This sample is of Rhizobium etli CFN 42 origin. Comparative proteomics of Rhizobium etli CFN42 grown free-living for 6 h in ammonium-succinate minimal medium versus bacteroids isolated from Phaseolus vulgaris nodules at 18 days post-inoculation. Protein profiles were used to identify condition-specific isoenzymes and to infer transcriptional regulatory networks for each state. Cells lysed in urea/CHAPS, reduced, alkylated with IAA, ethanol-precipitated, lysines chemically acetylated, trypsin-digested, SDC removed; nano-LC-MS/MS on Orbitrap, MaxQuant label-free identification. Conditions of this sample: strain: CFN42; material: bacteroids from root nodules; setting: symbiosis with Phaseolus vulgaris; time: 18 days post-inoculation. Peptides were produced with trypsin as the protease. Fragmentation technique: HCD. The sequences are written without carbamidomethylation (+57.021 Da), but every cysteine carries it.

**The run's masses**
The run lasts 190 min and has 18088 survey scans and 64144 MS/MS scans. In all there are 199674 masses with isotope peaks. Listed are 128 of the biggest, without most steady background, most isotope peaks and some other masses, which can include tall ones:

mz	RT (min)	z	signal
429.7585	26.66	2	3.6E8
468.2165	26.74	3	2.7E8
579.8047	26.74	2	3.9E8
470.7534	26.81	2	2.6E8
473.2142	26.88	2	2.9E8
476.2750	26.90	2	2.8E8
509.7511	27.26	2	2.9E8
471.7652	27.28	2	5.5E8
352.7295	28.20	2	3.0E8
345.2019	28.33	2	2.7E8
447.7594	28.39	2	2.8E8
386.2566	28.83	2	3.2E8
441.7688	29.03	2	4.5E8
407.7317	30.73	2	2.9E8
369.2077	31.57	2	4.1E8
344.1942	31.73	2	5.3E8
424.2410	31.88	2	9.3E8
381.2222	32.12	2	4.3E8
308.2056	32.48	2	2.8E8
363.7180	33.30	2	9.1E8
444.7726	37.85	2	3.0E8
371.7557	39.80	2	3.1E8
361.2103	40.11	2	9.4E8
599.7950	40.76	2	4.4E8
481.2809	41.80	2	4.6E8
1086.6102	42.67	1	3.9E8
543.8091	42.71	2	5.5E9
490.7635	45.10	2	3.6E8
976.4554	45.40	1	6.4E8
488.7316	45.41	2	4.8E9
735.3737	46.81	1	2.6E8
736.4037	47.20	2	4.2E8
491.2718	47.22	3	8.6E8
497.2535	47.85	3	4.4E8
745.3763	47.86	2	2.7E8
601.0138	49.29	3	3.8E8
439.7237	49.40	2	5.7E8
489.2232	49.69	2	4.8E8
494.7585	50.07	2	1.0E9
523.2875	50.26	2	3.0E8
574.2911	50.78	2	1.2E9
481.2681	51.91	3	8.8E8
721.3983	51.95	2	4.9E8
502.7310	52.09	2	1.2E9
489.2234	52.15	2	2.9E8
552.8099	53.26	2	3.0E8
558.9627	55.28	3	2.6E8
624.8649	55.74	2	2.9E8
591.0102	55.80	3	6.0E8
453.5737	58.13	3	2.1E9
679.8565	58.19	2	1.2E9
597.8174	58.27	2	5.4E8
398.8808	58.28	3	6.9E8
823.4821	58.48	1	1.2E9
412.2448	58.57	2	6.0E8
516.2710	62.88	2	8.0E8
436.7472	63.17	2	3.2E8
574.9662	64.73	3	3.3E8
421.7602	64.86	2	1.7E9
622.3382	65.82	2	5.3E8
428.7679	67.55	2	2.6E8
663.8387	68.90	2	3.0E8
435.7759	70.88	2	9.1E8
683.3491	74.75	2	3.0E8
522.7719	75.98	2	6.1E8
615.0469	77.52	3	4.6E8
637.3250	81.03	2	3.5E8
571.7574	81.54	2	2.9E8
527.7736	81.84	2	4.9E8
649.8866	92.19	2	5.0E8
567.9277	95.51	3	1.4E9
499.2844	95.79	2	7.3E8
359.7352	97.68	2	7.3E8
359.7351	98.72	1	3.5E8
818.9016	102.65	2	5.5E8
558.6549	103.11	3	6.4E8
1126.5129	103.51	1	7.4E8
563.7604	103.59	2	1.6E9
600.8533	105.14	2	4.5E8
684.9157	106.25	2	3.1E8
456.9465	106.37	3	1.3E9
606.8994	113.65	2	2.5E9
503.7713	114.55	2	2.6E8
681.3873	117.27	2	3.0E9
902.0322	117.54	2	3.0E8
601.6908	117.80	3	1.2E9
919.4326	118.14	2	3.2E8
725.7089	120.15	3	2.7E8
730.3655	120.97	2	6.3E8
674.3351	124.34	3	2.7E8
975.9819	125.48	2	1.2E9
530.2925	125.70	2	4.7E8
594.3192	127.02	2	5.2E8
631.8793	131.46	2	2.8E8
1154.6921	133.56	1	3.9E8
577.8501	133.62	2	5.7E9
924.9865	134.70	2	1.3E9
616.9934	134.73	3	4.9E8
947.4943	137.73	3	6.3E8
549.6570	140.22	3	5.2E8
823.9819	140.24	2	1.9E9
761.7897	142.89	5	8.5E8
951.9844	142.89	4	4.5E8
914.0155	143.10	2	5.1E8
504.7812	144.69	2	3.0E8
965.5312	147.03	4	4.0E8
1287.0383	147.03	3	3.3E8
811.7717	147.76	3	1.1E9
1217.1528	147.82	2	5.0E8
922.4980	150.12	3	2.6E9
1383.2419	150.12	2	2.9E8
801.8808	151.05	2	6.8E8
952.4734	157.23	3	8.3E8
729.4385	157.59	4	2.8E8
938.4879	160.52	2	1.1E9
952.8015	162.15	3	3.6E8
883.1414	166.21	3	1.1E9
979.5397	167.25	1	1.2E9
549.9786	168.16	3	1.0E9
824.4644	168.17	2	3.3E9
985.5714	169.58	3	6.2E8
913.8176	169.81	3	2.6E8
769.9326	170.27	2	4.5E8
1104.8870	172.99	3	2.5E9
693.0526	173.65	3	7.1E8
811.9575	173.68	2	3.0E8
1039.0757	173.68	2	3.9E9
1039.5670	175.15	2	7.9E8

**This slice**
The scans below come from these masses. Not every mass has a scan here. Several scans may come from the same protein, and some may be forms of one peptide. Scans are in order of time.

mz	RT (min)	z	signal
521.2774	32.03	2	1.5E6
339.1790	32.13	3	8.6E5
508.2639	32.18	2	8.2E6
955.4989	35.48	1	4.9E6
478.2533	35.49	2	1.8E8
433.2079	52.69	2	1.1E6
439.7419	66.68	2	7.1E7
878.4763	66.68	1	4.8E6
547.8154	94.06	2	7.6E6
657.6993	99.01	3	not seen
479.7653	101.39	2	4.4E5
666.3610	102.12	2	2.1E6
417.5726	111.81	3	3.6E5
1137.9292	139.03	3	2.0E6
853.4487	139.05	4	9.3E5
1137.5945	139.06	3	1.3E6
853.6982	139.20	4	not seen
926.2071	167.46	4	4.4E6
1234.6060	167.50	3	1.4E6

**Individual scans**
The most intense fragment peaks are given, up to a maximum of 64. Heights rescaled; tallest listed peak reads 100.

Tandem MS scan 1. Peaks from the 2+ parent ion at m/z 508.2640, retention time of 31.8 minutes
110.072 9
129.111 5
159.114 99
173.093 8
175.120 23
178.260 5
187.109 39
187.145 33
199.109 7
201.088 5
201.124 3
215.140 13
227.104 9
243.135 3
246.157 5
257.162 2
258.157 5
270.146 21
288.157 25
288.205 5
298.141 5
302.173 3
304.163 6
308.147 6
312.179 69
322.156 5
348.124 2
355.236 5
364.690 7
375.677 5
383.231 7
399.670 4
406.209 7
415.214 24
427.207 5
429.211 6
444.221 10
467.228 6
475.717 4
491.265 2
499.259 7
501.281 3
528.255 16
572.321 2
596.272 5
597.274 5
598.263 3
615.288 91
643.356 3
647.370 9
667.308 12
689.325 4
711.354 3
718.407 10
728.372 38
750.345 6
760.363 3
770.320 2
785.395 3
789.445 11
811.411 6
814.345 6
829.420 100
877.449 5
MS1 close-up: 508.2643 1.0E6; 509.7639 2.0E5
Fragment assignments: {"y1 +R": 175.120, "y2 +H": 312.179, "y3 +D": 427.207, "y4 +T": 528.255, "y5 +S": 615.288, "y5++": 308.147, "y6 +L": 728.372, "y6++": 364.690, "y7 +T": 829.420, "y7++": 415.214, "b2 +SV": 187.109, "b3 +T": 288.157, "y5-H2O": 597.274, "y5-NH3": 598.263, "y7-H2O": 811.411, "y7-H2O++": 406.209, "b3-H2O": 270.146, "b4-H2O": 383.231, "a2": 159.114, "prec-H2O++": 499.259, "internal TL-CO": 187.145, "internal VT": 201.124, "internal TL": 215.140, "internal TLS": 302.173, "immonium H": 110.072}
Peptide call: SVTLSTDHR (confident, 99%)

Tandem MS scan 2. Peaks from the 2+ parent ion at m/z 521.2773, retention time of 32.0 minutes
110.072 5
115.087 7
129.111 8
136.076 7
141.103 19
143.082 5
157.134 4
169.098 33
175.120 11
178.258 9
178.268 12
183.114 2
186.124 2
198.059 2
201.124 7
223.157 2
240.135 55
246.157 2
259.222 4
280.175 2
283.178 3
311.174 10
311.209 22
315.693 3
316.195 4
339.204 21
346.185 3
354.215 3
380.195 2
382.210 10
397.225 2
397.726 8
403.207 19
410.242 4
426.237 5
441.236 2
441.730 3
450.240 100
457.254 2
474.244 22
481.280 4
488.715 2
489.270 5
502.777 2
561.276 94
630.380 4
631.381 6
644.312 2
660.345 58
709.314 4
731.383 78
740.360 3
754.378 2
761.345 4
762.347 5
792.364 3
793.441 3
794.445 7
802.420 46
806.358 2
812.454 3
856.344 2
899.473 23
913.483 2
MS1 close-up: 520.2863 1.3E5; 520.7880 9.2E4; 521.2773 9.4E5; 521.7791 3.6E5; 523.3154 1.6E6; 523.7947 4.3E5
Fragment assignments: {"y1 +R": 175.120, "y3 +GN": 346.185, "y4 +G": 403.207, "y5 +A": 474.244, "y6 +S": 561.276, "y7 +V": 660.345, "y8 +A": 731.383, "y9 +A": 802.420, "y10 +P": 899.473, "y10++": 450.240, "b2 +AA": 143.082, "b3 +P": 240.135, "b4 +A": 311.174, "b5 +A": 382.210, "b6 +V": 481.280, "y10-H2O++": 441.236, "y10-NH3++": 441.730, "a2": 115.087, "a4": 283.178, "a5": 354.215, "internal AP-CO": 141.103, "internal AP": 169.098, "internal PAAV": 339.204, "internal PAAVS": 426.237}
Peptide call: AAPAAVSAGGNR (confident, 99%)

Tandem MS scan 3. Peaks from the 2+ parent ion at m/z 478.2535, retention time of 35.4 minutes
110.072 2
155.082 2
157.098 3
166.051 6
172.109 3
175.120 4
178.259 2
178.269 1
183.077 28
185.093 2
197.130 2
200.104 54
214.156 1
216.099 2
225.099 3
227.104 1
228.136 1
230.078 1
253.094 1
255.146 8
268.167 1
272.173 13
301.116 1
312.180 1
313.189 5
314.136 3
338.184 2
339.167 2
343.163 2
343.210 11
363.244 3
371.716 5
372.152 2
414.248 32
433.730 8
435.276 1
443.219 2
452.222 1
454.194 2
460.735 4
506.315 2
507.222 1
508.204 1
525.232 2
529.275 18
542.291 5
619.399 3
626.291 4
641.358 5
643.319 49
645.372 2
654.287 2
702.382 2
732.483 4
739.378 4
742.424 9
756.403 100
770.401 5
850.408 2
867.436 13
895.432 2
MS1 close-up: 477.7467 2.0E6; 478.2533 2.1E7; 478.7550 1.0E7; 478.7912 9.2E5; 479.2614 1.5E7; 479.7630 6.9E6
Fragment assignments: {"y1 +R": 175.120, "y2 +P": 272.173, "y3 +A": 343.210, "y4 +A": 414.248, "y5 +D": 529.275, "y6 +N": 643.319, "y7 +L": 756.403, "b2 +AQ": 200.104, "b3 +L": 313.189, "y2-NH3": 255.146, "y6-NH3": 626.291, "y7-NH3": 739.378, "y8-NH3": 867.436, "y8-H2O++": 433.730, "b2-NH3": 183.077, "b5-NH3": 525.232, "a2": 172.109, "internal LN": 228.136, "internal ND": 230.078, "internal NDA": 301.116, "internal LND": 343.163, "internal NDAA": 372.152}
Peptide call: AQLNDAAPR (confident, 99%)
Likely co-fragmented peptide: SPEVVMHR [z=2] - b2 185.093, y2 312.180, b3 314.136, y3 443.219, y4 542.291, y5 641.358, y6 770.401

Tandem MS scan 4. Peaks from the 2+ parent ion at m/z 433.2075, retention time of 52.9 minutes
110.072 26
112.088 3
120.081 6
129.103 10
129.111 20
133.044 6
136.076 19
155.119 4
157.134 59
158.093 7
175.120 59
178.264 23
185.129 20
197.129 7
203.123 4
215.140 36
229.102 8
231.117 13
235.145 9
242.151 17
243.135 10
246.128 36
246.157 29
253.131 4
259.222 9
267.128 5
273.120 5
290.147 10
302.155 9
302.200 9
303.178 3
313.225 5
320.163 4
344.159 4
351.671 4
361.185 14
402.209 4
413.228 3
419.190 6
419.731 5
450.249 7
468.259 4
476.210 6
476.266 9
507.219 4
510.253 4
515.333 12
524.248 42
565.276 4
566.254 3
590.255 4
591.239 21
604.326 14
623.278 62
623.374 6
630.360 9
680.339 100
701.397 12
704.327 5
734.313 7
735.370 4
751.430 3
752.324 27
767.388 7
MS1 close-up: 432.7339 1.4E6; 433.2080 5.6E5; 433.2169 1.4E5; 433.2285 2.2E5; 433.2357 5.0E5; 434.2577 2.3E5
Fragment assignments: {"y1 +R": 175.120, "y2 +D": 290.147, "y3 +E": 419.190, "y4 +F": 566.254, "y5 +G": 623.278, "y6 +E": 752.324, "b2 +LE": 243.135, "y1-NH3": 158.093, "y2-NH3": 273.120, "y6-H2O": 734.313, "a2": 215.140, "immonium R-NH3": 112.088, "immonium F": 120.081}
Peptide call: LEGFEDR (confident, 99%)

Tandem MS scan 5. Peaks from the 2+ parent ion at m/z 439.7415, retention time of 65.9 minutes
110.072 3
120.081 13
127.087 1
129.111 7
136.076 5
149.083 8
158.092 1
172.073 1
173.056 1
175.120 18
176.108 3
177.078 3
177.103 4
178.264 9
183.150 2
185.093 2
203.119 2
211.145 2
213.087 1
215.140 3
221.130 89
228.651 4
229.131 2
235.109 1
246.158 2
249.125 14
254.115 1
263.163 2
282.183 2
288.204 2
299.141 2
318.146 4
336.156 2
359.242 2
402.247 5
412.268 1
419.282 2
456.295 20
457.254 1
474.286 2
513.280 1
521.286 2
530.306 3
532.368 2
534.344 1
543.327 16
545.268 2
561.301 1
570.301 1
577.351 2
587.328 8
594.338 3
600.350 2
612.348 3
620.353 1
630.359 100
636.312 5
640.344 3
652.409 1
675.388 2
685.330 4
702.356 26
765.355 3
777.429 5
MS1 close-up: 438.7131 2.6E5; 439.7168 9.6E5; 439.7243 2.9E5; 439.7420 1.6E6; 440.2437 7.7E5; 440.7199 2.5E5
Fragment assignments: {"y1 +R": 175.120, "y2 +A": 246.158, "y3 +L": 359.242, "y4 +P": 456.295, "y4++": 228.651, "y5 +S": 543.327, "y6 +S": 630.359, "y7 +F": 777.429, "b2 +TF": 249.125, "b3 +S": 336.156, "y1-NH3": 158.092, "y2-NH3": 229.131, "y5-H2O++": 263.163, "y6-H2O": 612.348, "b3-H2O": 318.146, "a2": 221.130, "internal PL-CO": 183.150, "internal SP": 185.093, "internal PL": 211.145, "internal FS": 235.109, "internal PLA": 282.183, "immonium F": 120.081}
Peptide call: TFSSPLAR (confident, 99%)

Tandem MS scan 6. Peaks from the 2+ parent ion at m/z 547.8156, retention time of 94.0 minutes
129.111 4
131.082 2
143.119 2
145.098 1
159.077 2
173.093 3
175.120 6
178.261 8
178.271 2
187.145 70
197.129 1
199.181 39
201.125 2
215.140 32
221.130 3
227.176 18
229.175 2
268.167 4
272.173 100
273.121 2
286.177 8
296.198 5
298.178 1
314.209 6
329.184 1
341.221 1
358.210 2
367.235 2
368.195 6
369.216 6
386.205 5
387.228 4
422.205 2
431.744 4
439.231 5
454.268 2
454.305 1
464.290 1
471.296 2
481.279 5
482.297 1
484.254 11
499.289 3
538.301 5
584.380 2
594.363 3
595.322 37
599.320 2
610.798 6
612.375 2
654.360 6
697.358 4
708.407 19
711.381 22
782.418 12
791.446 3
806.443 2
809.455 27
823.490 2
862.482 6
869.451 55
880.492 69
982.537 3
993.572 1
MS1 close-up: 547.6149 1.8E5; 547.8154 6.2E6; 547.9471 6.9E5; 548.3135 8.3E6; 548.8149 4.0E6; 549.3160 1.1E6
Fragment assignments: {"y1 +R": 175.120, "y3 +TY": 439.231, "y4 +V": 538.301, "y5 +G": 595.322, "y6 +L": 708.407, "y7 +T": 809.455, "y8 +A": 880.492, "y9 +L": 993.572, "b2 +TL": 215.140, "b3 +A": 286.177, "b4 +T": 387.228, "y3-NH3": 422.205, "y7-H2O": 791.446, "y8-H2O": 862.482, "y8-H2O++": 431.744, "b2-H2O": 197.129, "b3-H2O": 268.167, "b4-H2O": 369.216, "b5-H2O": 482.297, "a2": 187.145, "internal AT-CO": 145.098, "internal AT": 173.093, "internal VT": 201.125}
Peptide call: TLATLGVTYR (confident, 99%)
Likely co-fragmented peptide: LLSAGGLPDPR [z=2] - b2 227.176, y2 272.173, b3 314.209, y4 484.254, b6 499.289, b7 612.375, y6 654.360, y7 711.381, y8 782.418, y9 869.451, y10 982.537

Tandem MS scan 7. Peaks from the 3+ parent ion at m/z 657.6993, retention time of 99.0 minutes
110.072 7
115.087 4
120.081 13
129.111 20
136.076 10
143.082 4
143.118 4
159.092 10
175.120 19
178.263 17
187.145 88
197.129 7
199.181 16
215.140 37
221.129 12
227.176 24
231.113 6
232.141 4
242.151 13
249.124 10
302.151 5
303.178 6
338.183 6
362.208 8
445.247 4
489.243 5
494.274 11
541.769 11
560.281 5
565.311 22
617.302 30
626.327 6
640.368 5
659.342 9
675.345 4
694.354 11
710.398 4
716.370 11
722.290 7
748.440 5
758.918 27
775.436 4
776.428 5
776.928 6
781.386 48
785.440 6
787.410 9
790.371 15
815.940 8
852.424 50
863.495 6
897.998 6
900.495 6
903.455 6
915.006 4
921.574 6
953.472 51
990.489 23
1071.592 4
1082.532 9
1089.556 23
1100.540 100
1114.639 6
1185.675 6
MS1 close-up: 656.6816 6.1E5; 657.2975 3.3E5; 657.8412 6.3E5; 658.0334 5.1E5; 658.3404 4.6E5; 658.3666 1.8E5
Fragment assignments: {"y1 +R": 175.120, "y2 +Q": 303.178, "y4 +GE": 489.243, "y5 +A": 560.281, "y6 +G": 617.302, "y7 +V": 716.370, "y8 +A": 787.410, "y9 +L": 900.495, "y14++": 710.398, "y15++ +P": 758.918, "y16++ +N": 815.940, "y18++ +VV": 915.006, "b2 +AA": 143.082, "b3 +V": 242.151, "b11": 1071.592, "a2": 115.087, "immonium H": 110.072}
Peptide call: AAVVNPPHATILAVGAGEQR (confident, 99%)

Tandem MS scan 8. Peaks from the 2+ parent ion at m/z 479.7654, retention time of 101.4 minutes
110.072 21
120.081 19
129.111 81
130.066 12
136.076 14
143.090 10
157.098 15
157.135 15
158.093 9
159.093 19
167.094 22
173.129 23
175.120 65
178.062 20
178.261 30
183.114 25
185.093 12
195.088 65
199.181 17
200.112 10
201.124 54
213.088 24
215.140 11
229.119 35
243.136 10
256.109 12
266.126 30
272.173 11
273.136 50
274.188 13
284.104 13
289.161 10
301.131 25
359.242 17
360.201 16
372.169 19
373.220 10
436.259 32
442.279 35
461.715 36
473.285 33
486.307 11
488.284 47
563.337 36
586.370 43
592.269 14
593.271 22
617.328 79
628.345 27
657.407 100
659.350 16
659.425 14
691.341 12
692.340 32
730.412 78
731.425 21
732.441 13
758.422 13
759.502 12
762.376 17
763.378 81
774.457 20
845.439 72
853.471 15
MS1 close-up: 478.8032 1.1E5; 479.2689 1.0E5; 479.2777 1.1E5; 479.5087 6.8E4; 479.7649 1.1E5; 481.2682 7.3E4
Fragment assignments: {"y1 +R": 175.120, "y3 +AI": 359.242, "y4 +E": 488.284, "y5 +E": 617.328, "y6 +I": 730.412, "y7 +D": 845.439, "b2 +LD": 229.119, "y1-NH3": 158.093, "a2": 201.124}
Peptide call: LDIEEAIR (confident, 99%)
Likely co-fragmented peptide: NWALLANR [z=2] - y2 289.161, b2 301.131, y3 360.201, b3 372.169, y4 473.285, y5 586.370, y6 657.407

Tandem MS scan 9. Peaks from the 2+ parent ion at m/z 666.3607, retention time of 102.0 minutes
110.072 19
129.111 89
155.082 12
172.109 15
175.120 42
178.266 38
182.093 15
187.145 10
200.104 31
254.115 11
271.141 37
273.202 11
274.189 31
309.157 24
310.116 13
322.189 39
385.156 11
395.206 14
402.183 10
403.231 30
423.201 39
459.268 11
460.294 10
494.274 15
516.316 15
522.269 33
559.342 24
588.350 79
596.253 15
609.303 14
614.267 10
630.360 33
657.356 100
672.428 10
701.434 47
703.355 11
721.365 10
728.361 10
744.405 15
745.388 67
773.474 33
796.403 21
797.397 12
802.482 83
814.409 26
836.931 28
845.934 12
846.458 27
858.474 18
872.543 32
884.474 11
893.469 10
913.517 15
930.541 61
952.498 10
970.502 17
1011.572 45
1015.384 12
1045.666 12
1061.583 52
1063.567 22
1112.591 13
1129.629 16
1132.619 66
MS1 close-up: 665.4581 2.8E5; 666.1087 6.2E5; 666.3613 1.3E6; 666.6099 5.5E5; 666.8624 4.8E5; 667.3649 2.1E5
Fragment assignments: {"y1 +R": 175.120, "y4 +ALT": 460.294, "y6 +GA": 588.350, "y7 +I": 701.434, "y8 +T": 802.482, "y9 +Q": 930.541, "y10 +M": 1061.583, "y11 +A": 1132.619, "b2 +QA": 200.104, "b3 +A": 271.141, "b4 +M": 402.183, "y9-NH3": 913.517, "b2-H2O": 182.093, "b3-NH3": 254.115, "b4-NH3": 385.156, "b6-NH3": 614.267, "a2": 172.109, "prec-H2O++": 657.356}
Peptide call: QAAMQTIGAALTR (confident, 99%)

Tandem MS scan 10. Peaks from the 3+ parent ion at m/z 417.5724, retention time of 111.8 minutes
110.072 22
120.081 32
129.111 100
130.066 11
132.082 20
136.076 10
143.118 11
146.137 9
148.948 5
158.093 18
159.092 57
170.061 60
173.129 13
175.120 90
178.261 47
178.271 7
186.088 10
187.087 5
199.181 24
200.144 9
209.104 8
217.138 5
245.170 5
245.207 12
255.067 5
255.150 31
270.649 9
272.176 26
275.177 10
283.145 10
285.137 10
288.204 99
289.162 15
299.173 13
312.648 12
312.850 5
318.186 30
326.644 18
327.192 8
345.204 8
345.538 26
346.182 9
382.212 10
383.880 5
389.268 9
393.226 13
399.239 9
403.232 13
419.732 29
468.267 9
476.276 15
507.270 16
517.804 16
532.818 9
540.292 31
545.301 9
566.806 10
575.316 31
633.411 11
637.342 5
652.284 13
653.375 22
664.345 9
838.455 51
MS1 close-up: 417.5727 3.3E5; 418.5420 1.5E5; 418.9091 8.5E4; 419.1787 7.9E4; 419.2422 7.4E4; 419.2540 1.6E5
Fragment assignments: {"y1 +R": 175.120, "y2 +I": 288.204, "y3 +D": 403.232, "y4 +H": 540.292, "y4++": 270.649, "y5 +L": 653.375, "y5++": 327.192, "y7 +GQ": 838.455, "y7++": 419.732, "y8++ +I": 476.276, "y9++ +L": 532.818, "y1-NH3": 158.093, "y5-H2O++": 318.186, "y6-H2O++": 382.212, "a2": 272.176, "internal GQ": 186.088, "internal IGQ": 299.173, "immonium H": 110.072, "immonium W": 159.092}
Peptide call: WLIGQLHDIR (confident, 99%)

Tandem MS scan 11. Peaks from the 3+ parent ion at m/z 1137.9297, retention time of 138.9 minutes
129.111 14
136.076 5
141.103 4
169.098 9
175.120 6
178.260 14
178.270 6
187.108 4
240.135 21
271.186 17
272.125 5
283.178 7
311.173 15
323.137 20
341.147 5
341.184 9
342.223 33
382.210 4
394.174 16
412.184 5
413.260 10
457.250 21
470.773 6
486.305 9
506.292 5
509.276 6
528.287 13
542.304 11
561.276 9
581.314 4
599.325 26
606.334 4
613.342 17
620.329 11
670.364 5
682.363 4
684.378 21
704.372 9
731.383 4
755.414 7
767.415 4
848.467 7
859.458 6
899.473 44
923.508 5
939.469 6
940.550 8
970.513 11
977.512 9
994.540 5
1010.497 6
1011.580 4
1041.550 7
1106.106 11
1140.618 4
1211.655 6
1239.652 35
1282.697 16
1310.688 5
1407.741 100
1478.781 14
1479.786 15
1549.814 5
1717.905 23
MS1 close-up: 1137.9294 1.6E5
Fragment assignments: {"y1 +R": 175.120, "y6": 561.276, "y8 +AV": 731.383, "y10 +PA": 899.473, "y11 +A": 970.513, "y12 +A": 1041.550, "y14 +PT": 1239.652, "y14++": 620.329, "y15 +A": 1310.688, "y16 +P": 1407.741, "y16++": 704.372, "y17 +A": 1478.781, "y18 +A": 1549.814, "y20 +PA": 1717.905, "y20++": 859.458, "b3 +AEA": 272.125, "b5-H2O": 412.184, "internal AAP": 240.135, "internal AAPA": 311.173, "internal APTA": 341.184, "internal PAPTAA": 509.276, "y17 13C": 1479.786}
Peptide call: AEAASAPKADAAPAKAEAAPAAAPAPTAAPAAVSAGGNR as its M+2 isotope (probable, 90%)

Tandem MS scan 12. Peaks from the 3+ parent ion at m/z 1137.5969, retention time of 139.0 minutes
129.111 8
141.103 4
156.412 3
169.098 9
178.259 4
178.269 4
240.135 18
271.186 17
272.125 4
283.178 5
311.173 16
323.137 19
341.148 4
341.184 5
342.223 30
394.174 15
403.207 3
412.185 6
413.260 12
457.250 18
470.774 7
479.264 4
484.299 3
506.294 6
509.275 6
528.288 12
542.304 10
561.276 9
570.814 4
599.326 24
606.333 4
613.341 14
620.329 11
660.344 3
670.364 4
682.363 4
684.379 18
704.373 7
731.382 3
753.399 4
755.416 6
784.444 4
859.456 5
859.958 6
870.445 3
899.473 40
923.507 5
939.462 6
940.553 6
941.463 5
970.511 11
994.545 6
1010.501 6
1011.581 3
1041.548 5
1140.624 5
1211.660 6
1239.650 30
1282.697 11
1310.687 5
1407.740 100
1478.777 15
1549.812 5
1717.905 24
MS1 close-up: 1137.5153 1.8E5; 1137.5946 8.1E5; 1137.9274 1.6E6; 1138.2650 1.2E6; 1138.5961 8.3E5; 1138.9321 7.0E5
Fragment assignments: {"y4": 403.207, "y6 +SA": 561.276, "y7 +V": 660.344, "y8 +A": 731.382, "y10 +PA": 899.473, "y11 +A": 970.511, "y12 +A": 1041.548, "y14 +PT": 1239.650, "y14++": 620.329, "y15 +A": 1310.687, "y16 +P": 1407.740, "y16++": 704.373, "y17 +A": 1478.777, "y18 +A": 1549.812, "y20 +PA": 1717.905, "y20++": 859.456, "b3 +AEA": 272.125, "b5-H2O": 412.185, "internal AP-CO": 141.103, "internal AP": 169.098, "internal AAP": 240.135, "internal AAPA": 311.173, "internal APTA": 341.184, "internal PAAAPA": 479.264, "internal PAPTAA": 509.275, "y20++ 13C": 859.958}
Peptide call: AEAASAPKADAAPAKAEAAPAAAPAPTAAPAAVSAGGNR as its M+1 isotope (probable, 90%)

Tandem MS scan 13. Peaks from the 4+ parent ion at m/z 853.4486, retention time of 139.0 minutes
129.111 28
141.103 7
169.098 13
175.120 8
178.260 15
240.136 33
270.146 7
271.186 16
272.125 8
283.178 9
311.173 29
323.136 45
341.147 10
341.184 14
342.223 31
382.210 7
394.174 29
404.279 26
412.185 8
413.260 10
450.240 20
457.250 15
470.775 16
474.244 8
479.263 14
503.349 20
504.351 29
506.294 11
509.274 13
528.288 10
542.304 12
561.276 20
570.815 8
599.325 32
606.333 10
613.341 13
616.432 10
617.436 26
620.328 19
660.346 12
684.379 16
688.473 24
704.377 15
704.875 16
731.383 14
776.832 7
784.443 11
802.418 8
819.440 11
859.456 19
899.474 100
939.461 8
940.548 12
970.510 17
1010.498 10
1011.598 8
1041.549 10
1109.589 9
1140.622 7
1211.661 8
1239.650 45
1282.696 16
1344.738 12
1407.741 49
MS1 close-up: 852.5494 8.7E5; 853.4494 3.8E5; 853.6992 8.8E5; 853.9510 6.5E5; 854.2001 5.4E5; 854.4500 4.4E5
Fragment assignments: {"y1 +R": 175.120, "y5": 474.244, "y6 +S": 561.276, "y7 +V": 660.346, "y8 +A": 731.383, "y9 +A": 802.418, "y10 +P": 899.474, "y10++": 450.240, "y11 +A": 970.510, "y12 +A": 1041.549, "y14 +PT": 1239.650, "y14++": 620.328, "y16 +PA": 1407.741, "y16++": 704.377, "y20++": 859.456, "b3 +AEA": 272.125, "b5-H2O": 412.185, "internal AAP": 240.136, "internal APT": 270.146, "internal AAPA": 311.173, "internal APTA": 341.184, "internal PAAAPA": 479.263, "internal PAPTAA": 509.274, "y16++ 13C": 704.875}
Peptide call: AEAASAPKADAAPAKAEAAPAAAPAPTAAPAAVSAGGNR as its M+1 isotope (probable, 90%)

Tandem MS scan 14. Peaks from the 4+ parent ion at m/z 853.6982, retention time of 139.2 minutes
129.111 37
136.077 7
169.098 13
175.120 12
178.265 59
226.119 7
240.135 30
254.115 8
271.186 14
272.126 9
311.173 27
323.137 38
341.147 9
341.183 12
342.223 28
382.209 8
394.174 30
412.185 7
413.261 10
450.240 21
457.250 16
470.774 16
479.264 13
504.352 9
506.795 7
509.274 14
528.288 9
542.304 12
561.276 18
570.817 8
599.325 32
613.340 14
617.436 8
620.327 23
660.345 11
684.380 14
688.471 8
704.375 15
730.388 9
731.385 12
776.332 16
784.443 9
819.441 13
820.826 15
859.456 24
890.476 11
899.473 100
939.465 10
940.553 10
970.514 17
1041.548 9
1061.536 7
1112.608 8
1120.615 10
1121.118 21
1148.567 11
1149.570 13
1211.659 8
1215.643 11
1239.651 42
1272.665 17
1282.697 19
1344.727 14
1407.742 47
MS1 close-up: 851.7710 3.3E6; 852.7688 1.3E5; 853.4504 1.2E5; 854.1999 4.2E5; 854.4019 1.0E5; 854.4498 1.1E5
Fragment assignments: {"y1 +R": 175.120, "y6": 561.276, "y7 +V": 660.345, "y8 +A": 731.385, "y10 +PA": 899.473, "y10++": 450.240, "y11 +A": 970.514, "y12 +A": 1041.548, "y14 +PT": 1239.651, "y14++": 620.327, "y16 +PA": 1407.742, "y16++": 704.375, "y20++": 859.456, "b3 +AEA": 272.126, "b3-H2O": 254.115, "b5-H2O": 412.185, "internal AAP": 240.135, "internal AAPA": 311.173, "internal APTA": 341.183, "internal PAAAPA": 479.264, "internal PAPTAA": 509.274}
Peptide call: AEAASAPKADAAPAKAEAAPAAAPAPTAAPAAVSAGGNR as its M+2 isotope (probable, 90%)

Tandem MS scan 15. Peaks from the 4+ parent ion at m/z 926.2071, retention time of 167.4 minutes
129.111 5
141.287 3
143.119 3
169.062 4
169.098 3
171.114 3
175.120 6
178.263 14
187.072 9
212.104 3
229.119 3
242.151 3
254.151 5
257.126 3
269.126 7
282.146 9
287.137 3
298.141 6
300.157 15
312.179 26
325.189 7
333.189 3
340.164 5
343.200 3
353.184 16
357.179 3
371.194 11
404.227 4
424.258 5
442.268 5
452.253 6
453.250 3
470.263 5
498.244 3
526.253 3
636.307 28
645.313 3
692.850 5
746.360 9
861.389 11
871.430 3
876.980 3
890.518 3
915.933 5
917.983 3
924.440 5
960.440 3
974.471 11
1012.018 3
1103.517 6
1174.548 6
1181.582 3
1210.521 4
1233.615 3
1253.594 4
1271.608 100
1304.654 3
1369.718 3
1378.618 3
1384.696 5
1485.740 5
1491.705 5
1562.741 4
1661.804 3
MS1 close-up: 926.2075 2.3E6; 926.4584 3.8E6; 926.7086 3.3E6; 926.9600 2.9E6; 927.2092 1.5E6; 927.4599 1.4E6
Fragment assignments: {"y1 +R": 175.120, "y2 +H": 312.179, "y4 +AD": 498.244, "y5 +F": 645.313, "y6 +T": 746.360, "y7 +D": 861.389, "y8 +I": 974.471, "y9 +E": 1103.517, "y10 +A": 1174.548, "y11 +P": 1271.608, "y11++": 636.307, "y12 +L": 1384.696, "y12++": 692.850, "y13 +T": 1485.740, "y16++ +AGQ": 871.430, "y19++ +PAL": 1012.018, "y22++ +HSD": 1181.582, "b2 +EG": 187.072, "b3 +L": 300.157, "b4 +A": 371.194, "b5 +V": 470.263, "b18++": 924.440, "y11-H2O": 1253.594, "b2-H2O": 169.062, "b3-H2O": 282.146, "b4-H2O": 353.184, "b5-H2O": 452.253, "a4": 343.200, "a5": 442.268, "internal GL-CO": 143.119, "internal PA": 169.098, "internal GL": 171.114, "internal VE": 229.119, "internal GLA": 242.151, "internal AGQ": 257.126, "internal GQT-H2O": 269.126, "internal GQT": 287.137, "internal PAE": 298.141, "internal PAEID": 526.253}
Peptide call: EGLAVEEGDDLIVHSDPALAGQTLPAEIDTFADHR (confident, 99%)

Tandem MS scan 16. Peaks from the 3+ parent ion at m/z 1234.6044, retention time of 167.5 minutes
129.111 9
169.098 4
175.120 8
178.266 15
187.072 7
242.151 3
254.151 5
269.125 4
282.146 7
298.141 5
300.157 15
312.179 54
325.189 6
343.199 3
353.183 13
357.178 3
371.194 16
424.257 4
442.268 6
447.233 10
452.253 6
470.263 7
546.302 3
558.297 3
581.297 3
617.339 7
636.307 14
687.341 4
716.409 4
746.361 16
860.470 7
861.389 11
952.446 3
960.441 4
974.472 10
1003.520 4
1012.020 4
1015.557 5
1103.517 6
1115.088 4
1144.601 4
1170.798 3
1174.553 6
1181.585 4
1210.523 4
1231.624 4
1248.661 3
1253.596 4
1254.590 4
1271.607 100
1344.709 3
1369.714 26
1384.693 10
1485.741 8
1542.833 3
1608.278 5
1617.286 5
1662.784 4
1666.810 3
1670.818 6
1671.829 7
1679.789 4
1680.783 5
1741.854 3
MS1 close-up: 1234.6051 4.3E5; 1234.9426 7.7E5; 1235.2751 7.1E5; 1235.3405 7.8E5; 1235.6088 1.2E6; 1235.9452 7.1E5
Same neutral mass as scan 15, in a different charge state and at about the same time. The peaks in common include scan 15's y9, y10, y11, y11++, y12, y13, y19++ and y22++.
Fragment assignments: {"y1 +R": 175.120, "y2 +H": 312.179, "y6": 746.361, "y7 +D": 861.389, "y8 +I": 974.472, "y9 +E": 1103.517, "y10 +A": 1174.553, "y11 +P": 1271.607, "y11++": 636.307, "y12 +L": 1384.693, "y13 +T": 1485.741, "y15 +GQ": 1670.818, "y16 +A": 1741.854, "y19++ +PAL": 1012.020, "y22++ +HSD": 1181.585, "b2 +EG": 187.072, "b3 +L": 300.157, "b4 +A": 371.194, "b5 +V": 470.263, "b16": 1679.789, "y11-H2O": 1253.596, "y11-NH3": 1254.590, "y30-NH3++": 1608.278, "b3-H2O": 282.146, "b4-H2O": 353.183, "b5-H2O": 452.253, "b6-H2O": 581.297, "a4": 343.199, "a5": 442.268, "internal PA": 169.098, "internal GLA": 242.151, "internal PAE": 298.141, "y15 13C": 1671.829, "b16 13C": 1680.783}
Peptide call: EGLAVEEGDDLIVHSDPALAGQTLPAEIDTFADHR (confident, 99%)

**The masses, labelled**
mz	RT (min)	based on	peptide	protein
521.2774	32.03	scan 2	AAPAAVSAGGNR	pdhB
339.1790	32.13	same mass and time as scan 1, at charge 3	SVTLSTDHR	pdhB
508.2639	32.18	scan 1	SVTLSTDHR	pdhB
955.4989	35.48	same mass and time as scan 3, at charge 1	AQLNDAAPR	pdhB
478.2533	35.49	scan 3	AQLNDAAPR	pdhB
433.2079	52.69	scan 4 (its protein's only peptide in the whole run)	LEGFEDR	Probable polyamine ABC transporter, ATP-binding protein (Q2K176) (rests on one peptide)
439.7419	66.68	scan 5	TFSSPLAR	pdhB
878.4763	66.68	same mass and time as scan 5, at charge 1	TFSSPLAR	pdhB
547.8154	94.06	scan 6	TLATLGVTYR	aroA
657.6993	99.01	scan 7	AAVVNPPHATILAVGAGEQR	pdhB
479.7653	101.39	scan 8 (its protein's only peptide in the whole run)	LDIEEAIR	Hypothetical conserved protein (Q2K857) (rests on one peptide)
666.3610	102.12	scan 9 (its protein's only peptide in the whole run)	QAAMQTIGAALTR	Medium/long-chain acyl-CoA thioesterase YigI (Q2KDG5) (rests on one peptide)
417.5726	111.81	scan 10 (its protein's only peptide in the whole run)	WLIGQLHDIR	Methyltransferase protein (Q2K099) (rests on one peptide)
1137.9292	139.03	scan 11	AEAASAPKADAAPAKAEAAPAAAPAPTAAPAAVSAGGNR as its M+2 isotope	pdhB
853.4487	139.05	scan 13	AEAASAPKADAAPAKAEAAPAAAPAPTAAPAAVSAGGNR as its M+1 isotope	pdhB
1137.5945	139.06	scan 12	AEAASAPKADAAPAKAEAAPAAAPAPTAAPAAVSAGGNR as its M+1 isotope	pdhB
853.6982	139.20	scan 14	AEAASAPKADAAPAKAEAAPAAAPAPTAAPAAVSAGGNR as its M+2 isotope	pdhB
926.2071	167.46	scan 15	EGLAVEEGDDLIVHSDPALAGQTLPAEIDTFADHR	aroA
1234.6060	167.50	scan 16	EGLAVEEGDDLIVHSDPALAGQTLPAEIDTFADHR	aroA

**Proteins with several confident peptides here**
- Scans 1, 2, 3, 5, 7, 11, 12, 13 and 14: 6 peptides of Acetyltransferase component of pyruvate dehydrogenase complex (pdhB, Q2K8W5). These scans cover residues 99-145, 262-270, 382-401 and 416-424 of its 450 residues.
- Scans 6, 15 and 16: 2 peptides of 3-phosphoshikimate 1-carboxyvinyltransferase (aroA, Q2KBU1). These scans cover residues 341-375 and 408-417 of its 420 residues.